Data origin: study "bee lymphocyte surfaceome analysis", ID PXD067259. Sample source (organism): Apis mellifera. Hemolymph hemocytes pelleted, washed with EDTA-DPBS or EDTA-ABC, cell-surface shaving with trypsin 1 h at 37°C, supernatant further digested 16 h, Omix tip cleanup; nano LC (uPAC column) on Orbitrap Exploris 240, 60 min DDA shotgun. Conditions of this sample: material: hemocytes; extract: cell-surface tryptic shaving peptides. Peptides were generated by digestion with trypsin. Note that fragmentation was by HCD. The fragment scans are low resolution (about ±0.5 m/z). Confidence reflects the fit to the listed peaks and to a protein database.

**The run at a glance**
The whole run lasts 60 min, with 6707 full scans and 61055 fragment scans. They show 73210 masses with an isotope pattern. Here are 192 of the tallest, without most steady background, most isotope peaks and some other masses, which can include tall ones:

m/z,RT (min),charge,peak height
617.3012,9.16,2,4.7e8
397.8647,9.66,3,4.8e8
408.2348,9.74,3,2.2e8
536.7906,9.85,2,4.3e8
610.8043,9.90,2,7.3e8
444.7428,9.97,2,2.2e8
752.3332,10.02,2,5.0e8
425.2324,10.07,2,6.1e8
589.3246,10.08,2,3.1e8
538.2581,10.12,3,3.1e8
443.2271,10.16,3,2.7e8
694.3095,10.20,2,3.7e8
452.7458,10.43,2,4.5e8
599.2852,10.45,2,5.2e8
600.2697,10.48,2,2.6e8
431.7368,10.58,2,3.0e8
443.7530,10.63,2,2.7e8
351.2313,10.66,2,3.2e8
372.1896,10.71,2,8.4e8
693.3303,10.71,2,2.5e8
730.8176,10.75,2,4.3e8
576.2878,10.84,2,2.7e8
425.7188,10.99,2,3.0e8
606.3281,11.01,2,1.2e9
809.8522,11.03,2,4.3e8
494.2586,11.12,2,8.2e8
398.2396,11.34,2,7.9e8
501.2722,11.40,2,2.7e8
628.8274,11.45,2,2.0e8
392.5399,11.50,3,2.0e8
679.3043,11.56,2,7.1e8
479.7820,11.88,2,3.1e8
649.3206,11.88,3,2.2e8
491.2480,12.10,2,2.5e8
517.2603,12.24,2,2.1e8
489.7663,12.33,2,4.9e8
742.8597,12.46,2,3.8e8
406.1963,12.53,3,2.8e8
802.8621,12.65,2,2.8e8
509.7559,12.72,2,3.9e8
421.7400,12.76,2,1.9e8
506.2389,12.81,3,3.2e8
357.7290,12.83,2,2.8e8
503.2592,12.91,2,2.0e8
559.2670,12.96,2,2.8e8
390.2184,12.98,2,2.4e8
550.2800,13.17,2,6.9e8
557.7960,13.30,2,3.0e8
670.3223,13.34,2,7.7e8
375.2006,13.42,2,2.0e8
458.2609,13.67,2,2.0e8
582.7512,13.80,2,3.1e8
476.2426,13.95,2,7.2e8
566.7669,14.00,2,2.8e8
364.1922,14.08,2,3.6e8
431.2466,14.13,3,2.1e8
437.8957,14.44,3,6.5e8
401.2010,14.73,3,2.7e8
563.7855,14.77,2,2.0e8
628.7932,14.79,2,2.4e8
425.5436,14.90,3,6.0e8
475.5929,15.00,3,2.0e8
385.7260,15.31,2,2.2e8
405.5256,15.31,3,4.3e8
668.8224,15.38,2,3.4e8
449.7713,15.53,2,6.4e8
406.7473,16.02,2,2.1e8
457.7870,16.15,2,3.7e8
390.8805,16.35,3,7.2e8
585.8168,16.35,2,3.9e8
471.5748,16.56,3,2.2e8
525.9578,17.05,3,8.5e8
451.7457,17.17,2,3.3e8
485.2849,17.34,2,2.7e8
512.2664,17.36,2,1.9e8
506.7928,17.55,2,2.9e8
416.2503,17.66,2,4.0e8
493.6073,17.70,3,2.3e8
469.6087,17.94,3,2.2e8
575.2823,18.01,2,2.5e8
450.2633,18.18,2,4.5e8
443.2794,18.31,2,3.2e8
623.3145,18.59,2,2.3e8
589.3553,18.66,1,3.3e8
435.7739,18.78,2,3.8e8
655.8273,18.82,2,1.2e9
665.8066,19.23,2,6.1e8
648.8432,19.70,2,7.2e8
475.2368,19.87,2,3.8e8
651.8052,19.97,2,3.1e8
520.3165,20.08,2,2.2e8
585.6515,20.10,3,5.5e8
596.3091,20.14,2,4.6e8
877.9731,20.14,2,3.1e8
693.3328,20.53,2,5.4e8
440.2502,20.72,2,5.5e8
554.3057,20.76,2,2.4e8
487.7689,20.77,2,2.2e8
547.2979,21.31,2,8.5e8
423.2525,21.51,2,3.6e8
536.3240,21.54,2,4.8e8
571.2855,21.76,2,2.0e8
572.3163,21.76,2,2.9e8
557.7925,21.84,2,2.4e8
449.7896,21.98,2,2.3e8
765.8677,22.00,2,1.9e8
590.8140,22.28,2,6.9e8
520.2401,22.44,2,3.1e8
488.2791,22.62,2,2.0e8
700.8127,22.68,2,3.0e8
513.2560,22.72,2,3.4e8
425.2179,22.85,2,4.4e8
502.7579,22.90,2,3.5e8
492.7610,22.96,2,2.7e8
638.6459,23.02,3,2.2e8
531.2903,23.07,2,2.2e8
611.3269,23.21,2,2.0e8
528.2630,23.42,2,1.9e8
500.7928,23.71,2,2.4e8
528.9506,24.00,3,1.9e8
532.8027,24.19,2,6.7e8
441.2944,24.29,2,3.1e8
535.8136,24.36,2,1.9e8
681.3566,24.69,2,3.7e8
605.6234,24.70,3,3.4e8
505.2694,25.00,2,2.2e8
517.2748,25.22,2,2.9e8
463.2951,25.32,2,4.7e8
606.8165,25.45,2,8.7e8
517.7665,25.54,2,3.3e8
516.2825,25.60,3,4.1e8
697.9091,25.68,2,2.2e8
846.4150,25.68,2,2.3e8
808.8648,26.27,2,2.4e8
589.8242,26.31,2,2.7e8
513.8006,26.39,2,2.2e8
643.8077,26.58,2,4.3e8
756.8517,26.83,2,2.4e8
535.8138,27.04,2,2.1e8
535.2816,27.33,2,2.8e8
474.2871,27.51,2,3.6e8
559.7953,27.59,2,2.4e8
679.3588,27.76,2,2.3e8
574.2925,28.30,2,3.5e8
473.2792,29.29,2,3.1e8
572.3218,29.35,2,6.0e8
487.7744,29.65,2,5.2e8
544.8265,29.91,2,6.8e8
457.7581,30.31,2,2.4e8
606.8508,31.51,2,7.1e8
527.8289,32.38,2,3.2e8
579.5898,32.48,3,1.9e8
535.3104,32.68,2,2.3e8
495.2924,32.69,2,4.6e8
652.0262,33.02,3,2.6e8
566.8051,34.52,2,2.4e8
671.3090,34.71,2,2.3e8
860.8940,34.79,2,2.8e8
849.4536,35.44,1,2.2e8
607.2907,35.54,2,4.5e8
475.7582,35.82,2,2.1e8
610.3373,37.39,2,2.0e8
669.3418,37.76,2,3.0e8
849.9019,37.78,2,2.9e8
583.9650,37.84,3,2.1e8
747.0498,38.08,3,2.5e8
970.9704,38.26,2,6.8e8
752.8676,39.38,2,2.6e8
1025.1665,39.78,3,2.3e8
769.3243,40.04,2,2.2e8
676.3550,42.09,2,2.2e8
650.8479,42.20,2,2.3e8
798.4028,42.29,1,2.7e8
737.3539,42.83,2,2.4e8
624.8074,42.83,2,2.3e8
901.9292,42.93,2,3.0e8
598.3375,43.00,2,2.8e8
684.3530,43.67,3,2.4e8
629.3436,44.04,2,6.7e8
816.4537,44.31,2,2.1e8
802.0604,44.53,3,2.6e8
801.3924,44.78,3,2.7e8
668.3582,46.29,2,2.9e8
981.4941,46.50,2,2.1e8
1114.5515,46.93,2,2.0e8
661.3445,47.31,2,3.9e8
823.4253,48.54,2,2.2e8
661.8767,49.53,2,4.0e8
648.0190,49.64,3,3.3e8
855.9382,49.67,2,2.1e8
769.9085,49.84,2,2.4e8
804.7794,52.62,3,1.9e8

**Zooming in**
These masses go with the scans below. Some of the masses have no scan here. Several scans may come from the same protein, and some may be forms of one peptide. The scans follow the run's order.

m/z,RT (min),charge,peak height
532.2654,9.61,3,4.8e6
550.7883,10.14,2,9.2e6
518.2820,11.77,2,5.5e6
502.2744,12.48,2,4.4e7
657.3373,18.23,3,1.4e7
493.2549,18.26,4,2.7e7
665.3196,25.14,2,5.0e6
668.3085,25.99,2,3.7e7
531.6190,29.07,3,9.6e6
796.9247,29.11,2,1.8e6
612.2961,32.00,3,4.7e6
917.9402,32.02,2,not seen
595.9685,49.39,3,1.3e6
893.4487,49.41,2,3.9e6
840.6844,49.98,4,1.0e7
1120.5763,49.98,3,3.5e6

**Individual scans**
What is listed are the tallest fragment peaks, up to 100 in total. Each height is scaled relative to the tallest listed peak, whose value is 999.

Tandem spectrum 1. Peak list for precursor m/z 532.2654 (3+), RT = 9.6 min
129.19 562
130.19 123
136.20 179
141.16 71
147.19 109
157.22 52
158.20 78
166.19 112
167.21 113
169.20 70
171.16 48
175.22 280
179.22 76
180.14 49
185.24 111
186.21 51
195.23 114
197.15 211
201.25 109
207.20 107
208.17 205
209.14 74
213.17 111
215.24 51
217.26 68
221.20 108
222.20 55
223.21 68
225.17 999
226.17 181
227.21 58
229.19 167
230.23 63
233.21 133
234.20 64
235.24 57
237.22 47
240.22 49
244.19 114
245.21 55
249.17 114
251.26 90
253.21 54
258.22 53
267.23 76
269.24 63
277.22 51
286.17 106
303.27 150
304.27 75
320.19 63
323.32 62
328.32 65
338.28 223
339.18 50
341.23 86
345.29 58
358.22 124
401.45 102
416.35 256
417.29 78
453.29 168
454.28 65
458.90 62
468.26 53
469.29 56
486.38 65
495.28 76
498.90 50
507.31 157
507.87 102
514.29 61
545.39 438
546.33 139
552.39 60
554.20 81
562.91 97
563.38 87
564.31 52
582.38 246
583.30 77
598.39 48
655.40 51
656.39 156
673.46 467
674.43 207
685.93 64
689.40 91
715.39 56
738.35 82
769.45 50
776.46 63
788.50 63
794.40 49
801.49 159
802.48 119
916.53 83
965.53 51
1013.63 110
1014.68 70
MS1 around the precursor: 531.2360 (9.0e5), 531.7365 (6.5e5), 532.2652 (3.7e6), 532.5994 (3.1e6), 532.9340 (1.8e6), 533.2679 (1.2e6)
Peak annotations:
157.22: y1-H2O
158.20: y1-NH3
175.22: y1
197.15: a2
207.20: b2-H2O
225.17: b2
303.27: y2
338.28: b3
401.45: y6^2
416.35: y3
417.29: y3 M+1
453.29: b4
454.28: b4 M+1
458.90: y7^2
507.31: y8^2
545.39: y4
546.33: y4 M+1
562.91: y9-H2O^2
582.38: b5
583.30: b5 M+1
655.40: y5-H2O
656.39: y5-NH3
673.46: y5
674.43: y5 M+1
685.93: y11^2
794.40: b7
801.49: y6
916.53: y7
1013.63: y8
1014.68: y8 M+1
Suggested sequence: SHLDEPDKQEIQR (very high, 99%)
Source protein: Aconitate hydratase, mitochondrial (408446, A0A7M7R2P2)

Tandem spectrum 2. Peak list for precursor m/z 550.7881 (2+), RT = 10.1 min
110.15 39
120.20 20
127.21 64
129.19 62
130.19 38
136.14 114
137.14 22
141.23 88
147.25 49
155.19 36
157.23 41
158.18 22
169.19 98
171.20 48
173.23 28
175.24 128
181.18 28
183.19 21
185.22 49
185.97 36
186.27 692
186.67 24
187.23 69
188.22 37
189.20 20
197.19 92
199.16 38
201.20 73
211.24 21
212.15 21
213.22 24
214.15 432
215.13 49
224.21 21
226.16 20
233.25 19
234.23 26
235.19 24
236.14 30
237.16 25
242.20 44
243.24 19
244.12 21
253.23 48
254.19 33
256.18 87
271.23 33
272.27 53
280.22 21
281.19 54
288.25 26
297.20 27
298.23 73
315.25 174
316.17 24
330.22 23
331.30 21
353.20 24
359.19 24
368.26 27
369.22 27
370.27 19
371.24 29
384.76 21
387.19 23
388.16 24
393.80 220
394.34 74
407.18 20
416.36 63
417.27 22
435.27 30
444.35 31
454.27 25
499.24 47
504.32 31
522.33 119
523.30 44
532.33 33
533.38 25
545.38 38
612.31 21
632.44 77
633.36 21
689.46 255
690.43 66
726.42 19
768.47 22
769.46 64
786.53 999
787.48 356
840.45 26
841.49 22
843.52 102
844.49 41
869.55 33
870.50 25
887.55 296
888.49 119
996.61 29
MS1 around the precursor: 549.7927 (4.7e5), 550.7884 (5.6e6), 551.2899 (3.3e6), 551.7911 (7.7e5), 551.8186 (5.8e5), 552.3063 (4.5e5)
Peak annotations:
157.23: y1-H2O
175.24: y1
186.27: a2
197.19: b2-NH3
214.15: b2
271.23: y2-NH3
288.25: y2
297.20: b3-H2O
298.23: b3-NH3
315.25: b3
393.80: y7^2
394.34: b4-H2O
416.36: y3
417.27: y3 M+1
545.38: y4
632.44: y5
633.36: y5 M+1
689.46: y6
690.43: y6 M+1
768.47: y7-H2O
769.46: y7-NH3
786.53: y7
787.48: y7 M+1
869.55: y8-H2O
887.55: y8
888.49: y8 M+1
Suggested sequence: NVTPGSEQIR (very high, 99%)
Source protein: Aconitate hydratase, mitochondrial (408446, A0A7M7R2P2)

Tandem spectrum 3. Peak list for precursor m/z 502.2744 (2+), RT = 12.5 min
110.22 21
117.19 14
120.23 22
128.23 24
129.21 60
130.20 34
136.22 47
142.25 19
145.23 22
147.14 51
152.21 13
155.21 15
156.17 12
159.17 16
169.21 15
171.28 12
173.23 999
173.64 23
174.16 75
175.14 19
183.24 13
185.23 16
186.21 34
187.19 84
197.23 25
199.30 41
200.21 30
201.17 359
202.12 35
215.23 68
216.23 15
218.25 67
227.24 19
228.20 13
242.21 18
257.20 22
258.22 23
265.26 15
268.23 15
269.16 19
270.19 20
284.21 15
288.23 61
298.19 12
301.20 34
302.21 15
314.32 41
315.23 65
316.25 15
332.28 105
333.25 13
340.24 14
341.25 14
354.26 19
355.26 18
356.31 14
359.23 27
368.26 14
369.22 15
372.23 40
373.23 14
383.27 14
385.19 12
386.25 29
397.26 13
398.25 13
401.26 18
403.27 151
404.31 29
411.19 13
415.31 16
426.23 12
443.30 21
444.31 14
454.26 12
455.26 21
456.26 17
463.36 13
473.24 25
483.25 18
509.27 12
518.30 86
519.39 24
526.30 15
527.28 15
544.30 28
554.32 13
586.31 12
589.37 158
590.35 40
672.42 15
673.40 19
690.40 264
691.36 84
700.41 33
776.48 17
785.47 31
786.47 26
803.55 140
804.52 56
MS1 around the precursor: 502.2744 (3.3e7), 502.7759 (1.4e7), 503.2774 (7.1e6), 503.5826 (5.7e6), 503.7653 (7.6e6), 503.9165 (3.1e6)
Peak annotations:
129.21: y1-H2O
147.14: y1
173.23: a2
201.17: b2
218.25: y2
315.23: y3-NH3
332.28: y3
386.25: y4-NH3
403.27: y4
404.31: y4 M+1
518.30: y5
519.39: y5 M+1
589.37: y6
590.35: y6 M+1
690.40: y7
691.36: y7 M+1
785.47: y8-H2O
803.55: y8
804.52: y8 M+1
Suggested sequence: SLLTADANAK (very high, 99%)
Source protein: Aconitate hydratase, mitochondrial (408446, A0A7M7R2P2)

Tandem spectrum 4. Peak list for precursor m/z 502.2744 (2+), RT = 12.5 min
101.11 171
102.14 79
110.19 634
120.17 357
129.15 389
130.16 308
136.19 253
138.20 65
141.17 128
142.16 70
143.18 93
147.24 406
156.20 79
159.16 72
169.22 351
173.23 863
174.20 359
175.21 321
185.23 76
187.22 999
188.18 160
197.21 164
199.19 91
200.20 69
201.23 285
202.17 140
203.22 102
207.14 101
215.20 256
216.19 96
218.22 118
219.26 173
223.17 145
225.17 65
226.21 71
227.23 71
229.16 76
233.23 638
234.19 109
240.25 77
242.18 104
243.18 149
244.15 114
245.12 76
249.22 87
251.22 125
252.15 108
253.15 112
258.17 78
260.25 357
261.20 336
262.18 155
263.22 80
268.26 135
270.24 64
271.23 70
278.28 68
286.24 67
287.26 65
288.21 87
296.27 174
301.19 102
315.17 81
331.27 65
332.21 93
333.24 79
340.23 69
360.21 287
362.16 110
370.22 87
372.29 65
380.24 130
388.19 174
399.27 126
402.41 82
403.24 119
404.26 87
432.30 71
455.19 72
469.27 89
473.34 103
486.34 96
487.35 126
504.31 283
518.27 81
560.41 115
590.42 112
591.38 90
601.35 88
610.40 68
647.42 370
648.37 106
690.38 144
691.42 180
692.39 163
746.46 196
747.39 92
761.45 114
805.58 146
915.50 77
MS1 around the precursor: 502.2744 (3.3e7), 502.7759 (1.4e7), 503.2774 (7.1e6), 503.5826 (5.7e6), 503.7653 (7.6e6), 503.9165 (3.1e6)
Same precursor as scan 3 and at about the same time. The peaks in common include that scan's b2, y1, y2, y3, y4, y5 and y7.
Peak annotations:
129.15: y1-H2O
147.24: y1
173.23: a2
201.23: b2
218.22: y2
286.24: a3
296.27: b3-H2O
315.17: y3-NH3
332.21: y3
402.41: y8^2
403.24: y4
486.34: b5
518.27: y5
601.35: b6
690.38: y7
Suggested sequence: SLLTADANAK (high, 90%)
Source protein: Aconitate hydratase, mitochondrial (408446, A0A7M7R2P2)

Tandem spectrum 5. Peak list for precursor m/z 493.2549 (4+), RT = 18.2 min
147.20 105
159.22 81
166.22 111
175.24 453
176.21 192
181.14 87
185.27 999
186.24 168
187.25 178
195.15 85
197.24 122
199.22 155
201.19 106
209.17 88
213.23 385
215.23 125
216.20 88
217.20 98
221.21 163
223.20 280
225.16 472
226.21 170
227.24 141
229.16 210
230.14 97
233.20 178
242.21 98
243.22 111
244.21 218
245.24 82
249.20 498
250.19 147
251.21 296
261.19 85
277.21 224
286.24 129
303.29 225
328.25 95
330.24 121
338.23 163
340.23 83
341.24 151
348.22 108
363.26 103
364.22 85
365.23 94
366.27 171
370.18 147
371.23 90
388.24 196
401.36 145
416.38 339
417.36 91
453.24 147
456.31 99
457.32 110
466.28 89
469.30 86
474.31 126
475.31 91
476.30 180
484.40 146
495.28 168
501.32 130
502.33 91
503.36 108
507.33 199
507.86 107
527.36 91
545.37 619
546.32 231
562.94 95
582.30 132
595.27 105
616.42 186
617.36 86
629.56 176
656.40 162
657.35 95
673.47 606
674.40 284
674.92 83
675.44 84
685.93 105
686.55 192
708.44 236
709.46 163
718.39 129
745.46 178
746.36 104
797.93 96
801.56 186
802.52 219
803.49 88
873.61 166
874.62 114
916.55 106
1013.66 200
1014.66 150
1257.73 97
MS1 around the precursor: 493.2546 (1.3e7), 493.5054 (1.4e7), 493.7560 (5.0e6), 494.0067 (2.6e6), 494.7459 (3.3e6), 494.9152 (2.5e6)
Against scan 1, the neutral mass is about 375.22 Da heavier. Recurring here: scan 1's y3, y4, y5, y6, y7, y8, y8^2 and y11^2.
Peak annotations:
175.24: y1
185.27: a2
213.23: b2
286.24: y2-NH3
303.29: y2
416.38: y3
417.36: y3 M+1
507.33: y8^2
527.36: y4-H2O
545.37: y4
546.32: y4 M+1
629.56: y10^2
656.40: y5-NH3
673.47: y5
674.40: y5 M+1
685.93: y11^2
797.93: y13^2
801.56: y6
916.55: y7
1013.66: y8
1014.66: y8 M+1
1257.73: y10
Suggested sequence: VLYSHLDEPDKQEIQR (very high, 99%)
Source protein: Aconitate hydratase, mitochondrial (408446, A0A7M7R2P2)

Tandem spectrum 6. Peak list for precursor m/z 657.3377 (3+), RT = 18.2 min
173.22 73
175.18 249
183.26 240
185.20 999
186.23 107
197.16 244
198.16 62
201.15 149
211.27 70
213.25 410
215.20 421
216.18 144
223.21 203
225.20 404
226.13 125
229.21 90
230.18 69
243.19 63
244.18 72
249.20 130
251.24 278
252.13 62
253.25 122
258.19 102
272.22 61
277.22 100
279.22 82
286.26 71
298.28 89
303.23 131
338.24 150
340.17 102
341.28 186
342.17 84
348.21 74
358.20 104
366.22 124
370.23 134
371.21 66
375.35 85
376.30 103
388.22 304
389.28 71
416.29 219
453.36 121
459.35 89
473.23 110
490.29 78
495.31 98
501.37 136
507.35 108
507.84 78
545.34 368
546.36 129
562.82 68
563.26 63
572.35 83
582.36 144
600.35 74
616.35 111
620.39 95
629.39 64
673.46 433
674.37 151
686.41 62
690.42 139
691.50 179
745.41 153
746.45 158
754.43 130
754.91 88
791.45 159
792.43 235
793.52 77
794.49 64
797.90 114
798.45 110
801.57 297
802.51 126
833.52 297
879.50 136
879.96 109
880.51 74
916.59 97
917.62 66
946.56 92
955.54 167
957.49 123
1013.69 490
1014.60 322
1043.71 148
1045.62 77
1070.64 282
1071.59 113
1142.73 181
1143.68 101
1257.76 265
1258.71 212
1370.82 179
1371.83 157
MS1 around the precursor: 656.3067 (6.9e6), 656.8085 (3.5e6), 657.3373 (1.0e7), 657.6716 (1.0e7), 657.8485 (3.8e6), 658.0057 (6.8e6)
The same neutral mass as scan 5, in a different charge state and at about the same time. Recurring here: scan 5's y5, y6, y7, y8, y8^2, y10, y10^2 and y13^2.
Peak annotations:
175.18: y1
185.20: a2
213.25: b2
286.26: y2-NH3
303.23: y2
376.30: b3
416.29: y3
507.35: y8^2
545.34: y4
546.36: y4 M+1
562.82: y9-H2O^2
582.36: b5-H2O
600.35: b5
629.39: y10^2
673.46: y5
674.37: y5 M+1
754.43: y12^2
797.90: y13^2
801.57: y6
802.51: y6 M+1
879.50: y14^2
916.59: y7
917.62: y7 M+1
957.49: b8
1013.69: y8
1014.60: y8 M+1
1142.73: y9
1143.68: y9 M+1
1257.76: y10
1258.71: y10 M+1
1370.82: y11
1371.83: y11 M+1
Suggested sequence: VLYSHLDEPDKQEIQR (very high, 99%)
Source protein: Aconitate hydratase, mitochondrial (408446, A0A7M7R2P2)

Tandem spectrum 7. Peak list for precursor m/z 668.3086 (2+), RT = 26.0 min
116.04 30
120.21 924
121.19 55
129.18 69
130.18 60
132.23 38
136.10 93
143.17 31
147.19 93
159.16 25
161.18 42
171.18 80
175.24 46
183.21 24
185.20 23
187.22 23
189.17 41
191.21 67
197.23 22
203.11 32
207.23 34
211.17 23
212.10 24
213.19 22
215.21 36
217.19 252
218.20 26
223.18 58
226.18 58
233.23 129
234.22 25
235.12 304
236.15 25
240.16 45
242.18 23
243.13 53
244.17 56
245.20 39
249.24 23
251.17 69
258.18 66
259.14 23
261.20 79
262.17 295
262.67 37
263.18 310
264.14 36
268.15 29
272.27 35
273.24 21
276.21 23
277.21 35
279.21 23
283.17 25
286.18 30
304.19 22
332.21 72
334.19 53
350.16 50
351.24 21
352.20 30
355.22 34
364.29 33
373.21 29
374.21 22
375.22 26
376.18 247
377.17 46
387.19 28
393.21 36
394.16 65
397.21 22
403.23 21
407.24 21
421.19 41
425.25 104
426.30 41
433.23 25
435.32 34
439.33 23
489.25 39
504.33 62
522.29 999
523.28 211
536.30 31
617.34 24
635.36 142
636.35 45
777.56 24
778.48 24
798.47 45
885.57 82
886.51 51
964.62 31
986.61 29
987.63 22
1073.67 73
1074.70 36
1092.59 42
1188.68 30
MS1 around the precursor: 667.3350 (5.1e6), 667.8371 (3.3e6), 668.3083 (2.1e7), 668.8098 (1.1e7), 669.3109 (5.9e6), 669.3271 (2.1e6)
Peak annotations:
129.18: y1-H2O
136.10: immonium Y
147.19: y1
235.12: a2
244.17: y2-H2O
262.17: y2
263.18: b2
332.21: b3-H2O
350.16: b3
407.24: y3-H2O
425.25: y3
426.30: y3 M+1
433.23: b4-H2O
504.33: y4-H2O
522.29: y4
523.28: y4 M+1
617.34: y5-H2O
635.36: y5
636.35: y5 M+1
798.47: y6
885.57: y7
886.51: y7 M+1
986.61: y8
987.63: y8 M+1
1188.68: y10
Suggested sequence: FDSTSYLPYDK (very high, 99%)
Source protein: Aconitate hydratase, mitochondrial (408446, A0A7M7R2P2)

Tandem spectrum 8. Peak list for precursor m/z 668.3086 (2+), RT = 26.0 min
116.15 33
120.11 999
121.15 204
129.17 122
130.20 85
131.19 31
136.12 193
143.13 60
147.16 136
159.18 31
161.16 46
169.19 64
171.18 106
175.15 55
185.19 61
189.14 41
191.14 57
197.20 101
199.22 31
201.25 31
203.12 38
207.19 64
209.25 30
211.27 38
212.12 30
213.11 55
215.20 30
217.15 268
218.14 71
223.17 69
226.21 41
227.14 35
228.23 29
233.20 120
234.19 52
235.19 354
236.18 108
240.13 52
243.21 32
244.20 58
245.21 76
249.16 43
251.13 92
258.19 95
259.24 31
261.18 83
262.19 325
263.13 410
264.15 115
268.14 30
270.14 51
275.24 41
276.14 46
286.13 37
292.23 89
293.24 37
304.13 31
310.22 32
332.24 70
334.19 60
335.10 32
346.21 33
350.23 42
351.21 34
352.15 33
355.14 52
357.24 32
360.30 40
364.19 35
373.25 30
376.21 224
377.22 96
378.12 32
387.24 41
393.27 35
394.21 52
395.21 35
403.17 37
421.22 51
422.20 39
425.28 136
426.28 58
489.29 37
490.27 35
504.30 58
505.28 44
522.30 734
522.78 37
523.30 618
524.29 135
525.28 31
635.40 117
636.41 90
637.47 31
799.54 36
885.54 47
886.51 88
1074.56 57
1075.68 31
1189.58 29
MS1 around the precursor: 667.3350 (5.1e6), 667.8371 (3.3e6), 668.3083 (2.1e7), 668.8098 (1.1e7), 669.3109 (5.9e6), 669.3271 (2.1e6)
Same precursor as scan 7 and at about the same time. The peaks in common include that scan's b2, b3, y1, y2, y3, y4, y5 and y7.
Peak annotations:
129.17: y1-H2O
136.12: immonium Y
147.16: y1
235.19: a2
244.20: y2-H2O
262.19: y2
263.13: b2
332.24: b3-H2O
350.23: b3
425.28: y3
504.30: y4-H2O
522.30: y4
635.40: y5
885.54: y7
1074.56: b9
1075.68: b9 M+1
1189.58: b10
Suggested sequence: FDSTSYLPYDK (very high, 99%)
Source protein: Aconitate hydratase, mitochondrial (408446, A0A7M7R2P2)

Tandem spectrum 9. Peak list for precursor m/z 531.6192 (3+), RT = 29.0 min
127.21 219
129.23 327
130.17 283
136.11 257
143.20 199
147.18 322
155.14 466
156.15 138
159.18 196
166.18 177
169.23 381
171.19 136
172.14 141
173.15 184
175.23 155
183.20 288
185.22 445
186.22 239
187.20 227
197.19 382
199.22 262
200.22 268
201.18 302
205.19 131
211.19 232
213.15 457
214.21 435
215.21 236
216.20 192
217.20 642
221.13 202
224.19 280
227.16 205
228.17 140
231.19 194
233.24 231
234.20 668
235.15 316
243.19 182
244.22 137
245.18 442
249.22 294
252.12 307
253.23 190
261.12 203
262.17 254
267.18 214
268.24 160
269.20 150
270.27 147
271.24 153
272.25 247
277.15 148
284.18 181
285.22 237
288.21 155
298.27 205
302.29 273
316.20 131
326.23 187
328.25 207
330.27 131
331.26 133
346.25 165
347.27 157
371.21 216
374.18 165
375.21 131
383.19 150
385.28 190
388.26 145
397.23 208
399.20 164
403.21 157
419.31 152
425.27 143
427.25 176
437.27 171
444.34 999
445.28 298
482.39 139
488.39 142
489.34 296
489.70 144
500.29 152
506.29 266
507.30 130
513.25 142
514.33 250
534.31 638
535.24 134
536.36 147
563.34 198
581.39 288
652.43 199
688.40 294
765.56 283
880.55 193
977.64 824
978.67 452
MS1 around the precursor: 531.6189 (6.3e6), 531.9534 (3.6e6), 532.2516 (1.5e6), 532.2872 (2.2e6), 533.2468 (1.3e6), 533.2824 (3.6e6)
Peak annotations:
129.23: y1-H2O
147.18: y1
197.19: b2-NH3
217.20: y2-NH3
234.20: y2
243.19: a3
271.24: b3
330.27: y3-NH3
347.27: y3
444.34: y4
445.28: y4 M+1
489.34: y9^2
563.34: y5-H2O
581.39: y5
652.43: y6
765.56: y7
880.55: y8
977.64: y9
978.67: y9 M+1
Suggested sequence: VNGPFTPDLAHPISK (very high, 99%)
Source protein: Aconitate hydratase, mitochondrial (408446, A0A7M7R2P2)

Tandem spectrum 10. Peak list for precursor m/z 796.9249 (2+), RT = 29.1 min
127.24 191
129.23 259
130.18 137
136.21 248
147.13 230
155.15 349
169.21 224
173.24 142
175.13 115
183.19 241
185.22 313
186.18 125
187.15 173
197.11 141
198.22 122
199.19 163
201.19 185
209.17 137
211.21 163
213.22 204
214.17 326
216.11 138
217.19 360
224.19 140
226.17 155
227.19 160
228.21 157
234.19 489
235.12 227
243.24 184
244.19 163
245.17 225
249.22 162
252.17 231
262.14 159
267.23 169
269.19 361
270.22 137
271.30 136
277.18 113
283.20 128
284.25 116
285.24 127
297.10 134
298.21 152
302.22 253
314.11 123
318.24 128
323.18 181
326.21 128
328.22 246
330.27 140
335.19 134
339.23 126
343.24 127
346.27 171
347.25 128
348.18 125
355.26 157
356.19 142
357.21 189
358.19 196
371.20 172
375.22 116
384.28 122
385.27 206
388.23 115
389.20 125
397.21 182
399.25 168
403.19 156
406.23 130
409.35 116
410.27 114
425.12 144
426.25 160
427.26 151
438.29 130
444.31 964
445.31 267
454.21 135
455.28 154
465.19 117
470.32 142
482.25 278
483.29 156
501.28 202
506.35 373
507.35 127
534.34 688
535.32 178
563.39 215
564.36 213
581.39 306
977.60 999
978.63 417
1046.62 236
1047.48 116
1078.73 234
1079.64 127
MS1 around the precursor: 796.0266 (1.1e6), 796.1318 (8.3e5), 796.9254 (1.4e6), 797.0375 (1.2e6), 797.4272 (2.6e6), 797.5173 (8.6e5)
The same neutral mass as scan 9, in a different charge state and at about the same time. Recurring here: that scan's y1, y2, y3, y4, y5 and y9.
Peak annotations:
147.13: y1
197.11: b2-NH3
214.17: b2
217.19: y2-NH3
234.19: y2
243.24: a3
330.27: y3-NH3
347.25: y3
444.31: y4
445.31: y4 M+1
563.39: y5-H2O
581.39: y5
977.60: y9
978.63: y9 M+1
1078.73: y10
1079.64: y10 M+1
Suggested sequence: VNGPFTPDLAHPISK (very high, 99%)
Source protein: Aconitate hydratase, mitochondrial (408446, A0A7M7R2P2)

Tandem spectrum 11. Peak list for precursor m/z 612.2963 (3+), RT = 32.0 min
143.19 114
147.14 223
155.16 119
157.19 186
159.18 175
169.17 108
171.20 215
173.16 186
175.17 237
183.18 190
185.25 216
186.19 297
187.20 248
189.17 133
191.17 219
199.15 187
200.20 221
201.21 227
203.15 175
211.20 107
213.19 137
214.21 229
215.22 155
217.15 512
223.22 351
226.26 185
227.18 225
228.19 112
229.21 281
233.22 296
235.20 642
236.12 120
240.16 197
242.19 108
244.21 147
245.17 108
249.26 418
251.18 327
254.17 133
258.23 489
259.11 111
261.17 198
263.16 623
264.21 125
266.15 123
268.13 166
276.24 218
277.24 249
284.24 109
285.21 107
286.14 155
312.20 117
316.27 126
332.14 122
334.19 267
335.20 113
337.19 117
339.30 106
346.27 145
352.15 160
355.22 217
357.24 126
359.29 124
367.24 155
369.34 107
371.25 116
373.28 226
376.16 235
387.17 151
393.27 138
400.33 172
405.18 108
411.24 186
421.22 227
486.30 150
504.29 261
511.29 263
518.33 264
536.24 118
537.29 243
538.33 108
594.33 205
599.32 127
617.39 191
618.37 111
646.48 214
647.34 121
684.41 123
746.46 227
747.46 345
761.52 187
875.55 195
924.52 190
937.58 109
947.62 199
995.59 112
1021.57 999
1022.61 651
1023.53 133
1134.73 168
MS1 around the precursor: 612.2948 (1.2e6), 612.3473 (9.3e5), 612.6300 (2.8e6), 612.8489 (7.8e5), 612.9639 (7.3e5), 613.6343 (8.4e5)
Against scan 7, the neutral mass is about 499.26 Da heavier. The peaks in common include scan 7's b2 and y1. Moved by the same mass: scan 7's y2 to 761.52 (y6 here), y3 to 924.52 (y7 here), y4 to 1021.57 (y8 here), y5 to 1134.73 (y9 here).
Peak annotations:
147.14: y1
235.20: a2
258.23: y2-H2O
263.16: b2
276.24: y2
332.14: b3-H2O
405.18: y3
511.29: y8^2
518.33: y4
646.48: y5
761.52: y6
924.52: y7
1021.57: y8
1022.61: y8 M+1
1134.73: y9
Suggested sequence: FDSTSYLPYDKLEEK (very high, 99%)
Source protein: Aconitate hydratase, mitochondrial (408446, A0A7M7R2P2)

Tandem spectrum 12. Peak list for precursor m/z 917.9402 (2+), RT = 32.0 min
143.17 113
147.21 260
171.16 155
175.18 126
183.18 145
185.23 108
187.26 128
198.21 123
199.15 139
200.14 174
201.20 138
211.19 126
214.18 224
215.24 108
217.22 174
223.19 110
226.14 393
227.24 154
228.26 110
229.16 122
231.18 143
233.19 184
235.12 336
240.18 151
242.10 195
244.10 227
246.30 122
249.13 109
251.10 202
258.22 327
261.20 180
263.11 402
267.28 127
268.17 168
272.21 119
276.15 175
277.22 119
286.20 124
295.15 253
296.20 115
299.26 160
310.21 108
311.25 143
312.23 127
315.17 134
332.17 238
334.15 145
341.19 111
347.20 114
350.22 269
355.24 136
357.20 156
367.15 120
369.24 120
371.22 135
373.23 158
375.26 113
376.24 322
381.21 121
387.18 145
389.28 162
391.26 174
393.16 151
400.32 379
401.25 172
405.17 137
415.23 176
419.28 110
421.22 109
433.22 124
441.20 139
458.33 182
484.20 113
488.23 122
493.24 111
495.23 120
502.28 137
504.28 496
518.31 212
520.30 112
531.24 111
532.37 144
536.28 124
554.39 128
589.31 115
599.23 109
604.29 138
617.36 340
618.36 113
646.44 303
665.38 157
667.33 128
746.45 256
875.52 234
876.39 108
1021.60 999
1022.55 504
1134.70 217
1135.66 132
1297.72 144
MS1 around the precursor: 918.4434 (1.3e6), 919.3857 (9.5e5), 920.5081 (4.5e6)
Same neutral mass as scan 11, in a different charge state and at about the same time. Recurring here: that scan's b2, y1, y2, y3, y4, y5, y8 and y9.
Peak annotations:
147.21: y1
235.12: a2
258.22: y2-H2O
263.11: b2
276.15: y2
332.17: b3-H2O
350.22: b3
405.17: y3
433.22: b4-H2O
518.31: y4
520.30: b5-H2O
646.44: y5
1021.60: y8
1022.55: y8 M+1
1134.70: y9
1135.66: y9 M+1
1297.72: y10
Suggested sequence: FDSTSYLPYDKLEEK (very high, 99%)
Source protein: Aconitate hydratase, mitochondrial (408446, A0A7M7R2P2)

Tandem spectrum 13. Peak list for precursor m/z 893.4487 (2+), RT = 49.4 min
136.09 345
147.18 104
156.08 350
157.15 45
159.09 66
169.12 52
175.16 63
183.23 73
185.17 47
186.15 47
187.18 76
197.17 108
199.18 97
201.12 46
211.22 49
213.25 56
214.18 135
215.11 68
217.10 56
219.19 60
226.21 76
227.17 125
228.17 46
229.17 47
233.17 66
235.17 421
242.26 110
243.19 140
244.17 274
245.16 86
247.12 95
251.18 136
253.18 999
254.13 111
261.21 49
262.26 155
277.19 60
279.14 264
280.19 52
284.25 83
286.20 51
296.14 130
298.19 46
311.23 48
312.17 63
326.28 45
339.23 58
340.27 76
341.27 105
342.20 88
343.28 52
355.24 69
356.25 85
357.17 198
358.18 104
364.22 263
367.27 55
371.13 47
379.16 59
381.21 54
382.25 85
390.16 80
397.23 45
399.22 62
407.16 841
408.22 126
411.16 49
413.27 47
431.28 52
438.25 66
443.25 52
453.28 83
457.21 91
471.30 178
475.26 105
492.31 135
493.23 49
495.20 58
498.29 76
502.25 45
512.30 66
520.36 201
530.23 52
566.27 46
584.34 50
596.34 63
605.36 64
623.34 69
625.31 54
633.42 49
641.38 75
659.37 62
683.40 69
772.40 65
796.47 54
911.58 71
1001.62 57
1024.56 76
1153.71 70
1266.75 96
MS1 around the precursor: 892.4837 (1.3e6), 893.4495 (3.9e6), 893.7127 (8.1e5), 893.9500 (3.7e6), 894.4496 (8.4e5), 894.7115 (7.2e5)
Peak annotations:
156.08: y1
235.17: y2-H2O
251.18: a2
253.18: y2
261.21: b2-H2O
279.14: b2
364.22: y3-H2O
379.16: a3
382.25: y3
390.16: b3-NH3
407.16: b3
408.22: b3 M+1
492.31: a4
495.20: y4
502.25: b4-H2O
520.36: b4
596.34: y5
605.36: a5
633.42: b5
683.40: y6
796.47: y7
911.58: y8
1024.56: y9
1153.71: y10
1266.75: y11
Suggested sequence: YDQIIELDLSTLEPH (very high, 99%)
Source protein: Aconitate hydratase, mitochondrial (408446, A0A7M7R2P2)

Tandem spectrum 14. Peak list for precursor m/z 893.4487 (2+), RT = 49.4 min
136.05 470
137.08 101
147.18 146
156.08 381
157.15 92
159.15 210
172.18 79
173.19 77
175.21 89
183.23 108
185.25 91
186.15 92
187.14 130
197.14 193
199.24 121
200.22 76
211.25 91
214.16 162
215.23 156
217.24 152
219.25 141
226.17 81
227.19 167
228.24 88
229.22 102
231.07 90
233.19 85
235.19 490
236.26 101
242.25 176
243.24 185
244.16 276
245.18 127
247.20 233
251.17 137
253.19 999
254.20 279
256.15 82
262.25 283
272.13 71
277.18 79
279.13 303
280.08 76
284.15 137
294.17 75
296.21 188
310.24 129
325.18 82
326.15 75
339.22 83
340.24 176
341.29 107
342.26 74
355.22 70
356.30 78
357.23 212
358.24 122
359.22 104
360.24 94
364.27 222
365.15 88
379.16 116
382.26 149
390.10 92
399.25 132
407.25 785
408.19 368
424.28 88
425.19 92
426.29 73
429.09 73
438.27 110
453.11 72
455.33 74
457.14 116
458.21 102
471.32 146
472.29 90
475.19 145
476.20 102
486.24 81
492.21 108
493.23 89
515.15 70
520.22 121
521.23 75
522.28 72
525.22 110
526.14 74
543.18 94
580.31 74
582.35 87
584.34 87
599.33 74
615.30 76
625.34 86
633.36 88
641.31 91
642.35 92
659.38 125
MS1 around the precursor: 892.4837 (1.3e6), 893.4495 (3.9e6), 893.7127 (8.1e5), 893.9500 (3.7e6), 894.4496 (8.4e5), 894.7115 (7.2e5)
Same precursor as scan 13 and at about the same time. Recurring here: that scan's b2, b3, b4, b5, y1, y2 and y3.
Peak annotations:
156.08: y1
235.19: y2-H2O
251.17: a2
253.19: y2
279.13: b2
379.16: a3
382.26: y3
407.25: b3
520.22: b4
615.30: b5-H2O
633.36: b5
Suggested sequence: YDQIIELDLSTLEPH (very high, 99%)
Source protein: Aconitate hydratase, mitochondrial (408446, A0A7M7R2P2)

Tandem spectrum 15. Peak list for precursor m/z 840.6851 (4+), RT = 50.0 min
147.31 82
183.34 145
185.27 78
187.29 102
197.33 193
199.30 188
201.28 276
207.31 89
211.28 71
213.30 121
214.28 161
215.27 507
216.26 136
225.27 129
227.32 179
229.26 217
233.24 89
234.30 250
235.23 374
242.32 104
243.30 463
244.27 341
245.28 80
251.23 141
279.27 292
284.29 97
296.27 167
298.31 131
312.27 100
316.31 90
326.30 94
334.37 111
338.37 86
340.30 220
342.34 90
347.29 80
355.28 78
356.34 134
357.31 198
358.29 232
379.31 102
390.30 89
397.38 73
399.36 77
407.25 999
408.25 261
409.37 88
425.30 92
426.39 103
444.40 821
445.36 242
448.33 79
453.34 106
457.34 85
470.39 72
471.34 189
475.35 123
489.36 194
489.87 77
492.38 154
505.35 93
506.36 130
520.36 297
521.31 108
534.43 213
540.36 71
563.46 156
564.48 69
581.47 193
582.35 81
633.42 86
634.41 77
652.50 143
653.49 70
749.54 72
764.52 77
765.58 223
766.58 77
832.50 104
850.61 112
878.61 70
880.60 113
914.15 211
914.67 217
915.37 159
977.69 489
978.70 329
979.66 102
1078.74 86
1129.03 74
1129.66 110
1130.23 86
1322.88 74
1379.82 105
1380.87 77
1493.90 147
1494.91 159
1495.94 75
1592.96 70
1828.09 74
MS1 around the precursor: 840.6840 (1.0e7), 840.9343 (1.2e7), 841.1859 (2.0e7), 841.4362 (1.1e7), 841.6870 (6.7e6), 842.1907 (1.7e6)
Relative to scan 13, the neutral mass is about 1573.83 Da heavier. The peaks in common include that scan's b2, b3, b4 and b5.
Peak annotations:
147.31: y1
234.30: y2
251.23: a2
279.27: b2
347.29: y3
379.31: a3
390.30: b3-NH3
407.25: b3
408.25: b3 M+1
426.39: y4-H2O
444.40: y4
445.36: y4 M+1
489.36: y9^2
492.38: a4
520.36: b4
521.31: b4 M+1
563.46: y5-H2O
581.47: y5
582.35: y5 M+1
633.42: b5
652.50: y6
653.49: y6 M+1
765.58: y7
766.58: y7 M+1
880.60: y8
914.15: y17^2
977.69: y9
1078.74: y10
1129.03: y21^2
1322.88: y12
1379.82: y13
1380.87: y13 M+1
1493.90: y14
1494.91: y14 M+1
1592.96: y15
Suggested sequence: YDQIIELDLSTLEPHVNGPFTPDLAHPISK (very high, 99%)
Source protein: Aconitate hydratase, mitochondrial (408446, A0A7M7R2P2)

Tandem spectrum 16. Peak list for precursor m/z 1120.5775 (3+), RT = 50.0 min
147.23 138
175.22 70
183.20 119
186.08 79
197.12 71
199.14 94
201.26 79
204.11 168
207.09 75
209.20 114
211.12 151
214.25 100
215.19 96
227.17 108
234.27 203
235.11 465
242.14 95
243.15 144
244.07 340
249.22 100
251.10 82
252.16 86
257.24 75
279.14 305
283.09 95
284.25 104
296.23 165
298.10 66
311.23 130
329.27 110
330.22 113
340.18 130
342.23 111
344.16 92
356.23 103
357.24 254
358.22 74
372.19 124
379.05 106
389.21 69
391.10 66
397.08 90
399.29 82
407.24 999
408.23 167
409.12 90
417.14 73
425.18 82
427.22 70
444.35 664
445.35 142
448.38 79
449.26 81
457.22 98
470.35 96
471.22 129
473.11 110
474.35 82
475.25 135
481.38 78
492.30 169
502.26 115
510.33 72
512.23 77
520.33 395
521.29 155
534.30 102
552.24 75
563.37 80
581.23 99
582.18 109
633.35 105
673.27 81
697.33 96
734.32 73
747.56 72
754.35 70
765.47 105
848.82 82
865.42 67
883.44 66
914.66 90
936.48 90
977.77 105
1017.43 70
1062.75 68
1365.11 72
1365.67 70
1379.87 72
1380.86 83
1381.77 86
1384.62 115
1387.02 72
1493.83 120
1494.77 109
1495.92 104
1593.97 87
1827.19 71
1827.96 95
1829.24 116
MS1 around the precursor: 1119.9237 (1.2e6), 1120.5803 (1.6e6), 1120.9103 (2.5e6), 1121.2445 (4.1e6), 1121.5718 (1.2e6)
Same neutral mass as scan 15, in a different charge state and at about the same time. The peaks in common include that scan's b4, b5, y1, y2, y4, y7, y13 and y14.
Peak annotations:
147.23: y1
234.27: y2
251.10: a2
279.14: b2
329.27: y3-H2O
389.21: b3-H2O
407.24: b3
408.23: b3 M+1
444.35: y4
445.35: y4 M+1
492.30: a4
502.26: b4-H2O
520.33: b4
521.29: b4 M+1
563.37: y5-H2O
633.35: b5
765.47: y7
865.42: y16^2
1379.87: y13
1493.83: y14
1494.77: y14 M+1
1827.19: y17
Suggested sequence: YDQIIELDLSTLEPHVNGPFTPDLAHPISK (high, 90%)
Source protein: Aconitate hydratase, mitochondrial (408446, A0A7M7R2P2)

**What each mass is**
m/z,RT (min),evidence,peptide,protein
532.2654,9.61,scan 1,SHLDEPDKQEIQR,"Aconitate hydratase, mitochondrial (A0A7M7R2P2)"
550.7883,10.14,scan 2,NVTPGSEQIR,"Aconitate hydratase, mitochondrial (A0A7M7R2P2)"
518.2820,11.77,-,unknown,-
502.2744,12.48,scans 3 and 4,SLLTADANAK,"Aconitate hydratase, mitochondrial (A0A7M7R2P2)"
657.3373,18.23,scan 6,VLYSHLDEPDKQEIQR,"Aconitate hydratase, mitochondrial (A0A7M7R2P2)"
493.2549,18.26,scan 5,VLYSHLDEPDKQEIQR,"Aconitate hydratase, mitochondrial (A0A7M7R2P2)"
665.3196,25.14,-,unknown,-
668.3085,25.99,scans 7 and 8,FDSTSYLPYDK,"Aconitate hydratase, mitochondrial (A0A7M7R2P2)"
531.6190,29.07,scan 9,VNGPFTPDLAHPISK,"Aconitate hydratase, mitochondrial (A0A7M7R2P2)"
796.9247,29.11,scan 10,VNGPFTPDLAHPISK,"Aconitate hydratase, mitochondrial (A0A7M7R2P2)"
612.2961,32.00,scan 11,FDSTSYLPYDKLEEK,"Aconitate hydratase, mitochondrial (A0A7M7R2P2)"
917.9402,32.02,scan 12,FDSTSYLPYDKLEEK,"Aconitate hydratase, mitochondrial (A0A7M7R2P2)"
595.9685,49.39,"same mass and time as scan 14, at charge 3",YDQIIELDLSTLEPH,"Aconitate hydratase, mitochondrial (A0A7M7R2P2)"
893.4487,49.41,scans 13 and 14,YDQIIELDLSTLEPH,"Aconitate hydratase, mitochondrial (A0A7M7R2P2)"
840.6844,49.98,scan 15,YDQIIELDLSTLEPHVNGPFTPDLAHPISK,"Aconitate hydratase, mitochondrial (A0A7M7R2P2)"
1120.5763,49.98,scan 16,YDQIIELDLSTLEPHVNGPFTPDLAHPISK,"Aconitate hydratase, mitochondrial (A0A7M7R2P2)"

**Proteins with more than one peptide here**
- Scans 1, 2, 3, 4, 5, 6, 7, 8, 9, 10, 11, 12, 13, 14, 15 and 16: 9 peptides of Aconitate hydratase, mitochondrial (408446, A0A7M7R2P2). These scans cover residues 42-56, 74-89, 330-369 and 421-430 of its 788 residues.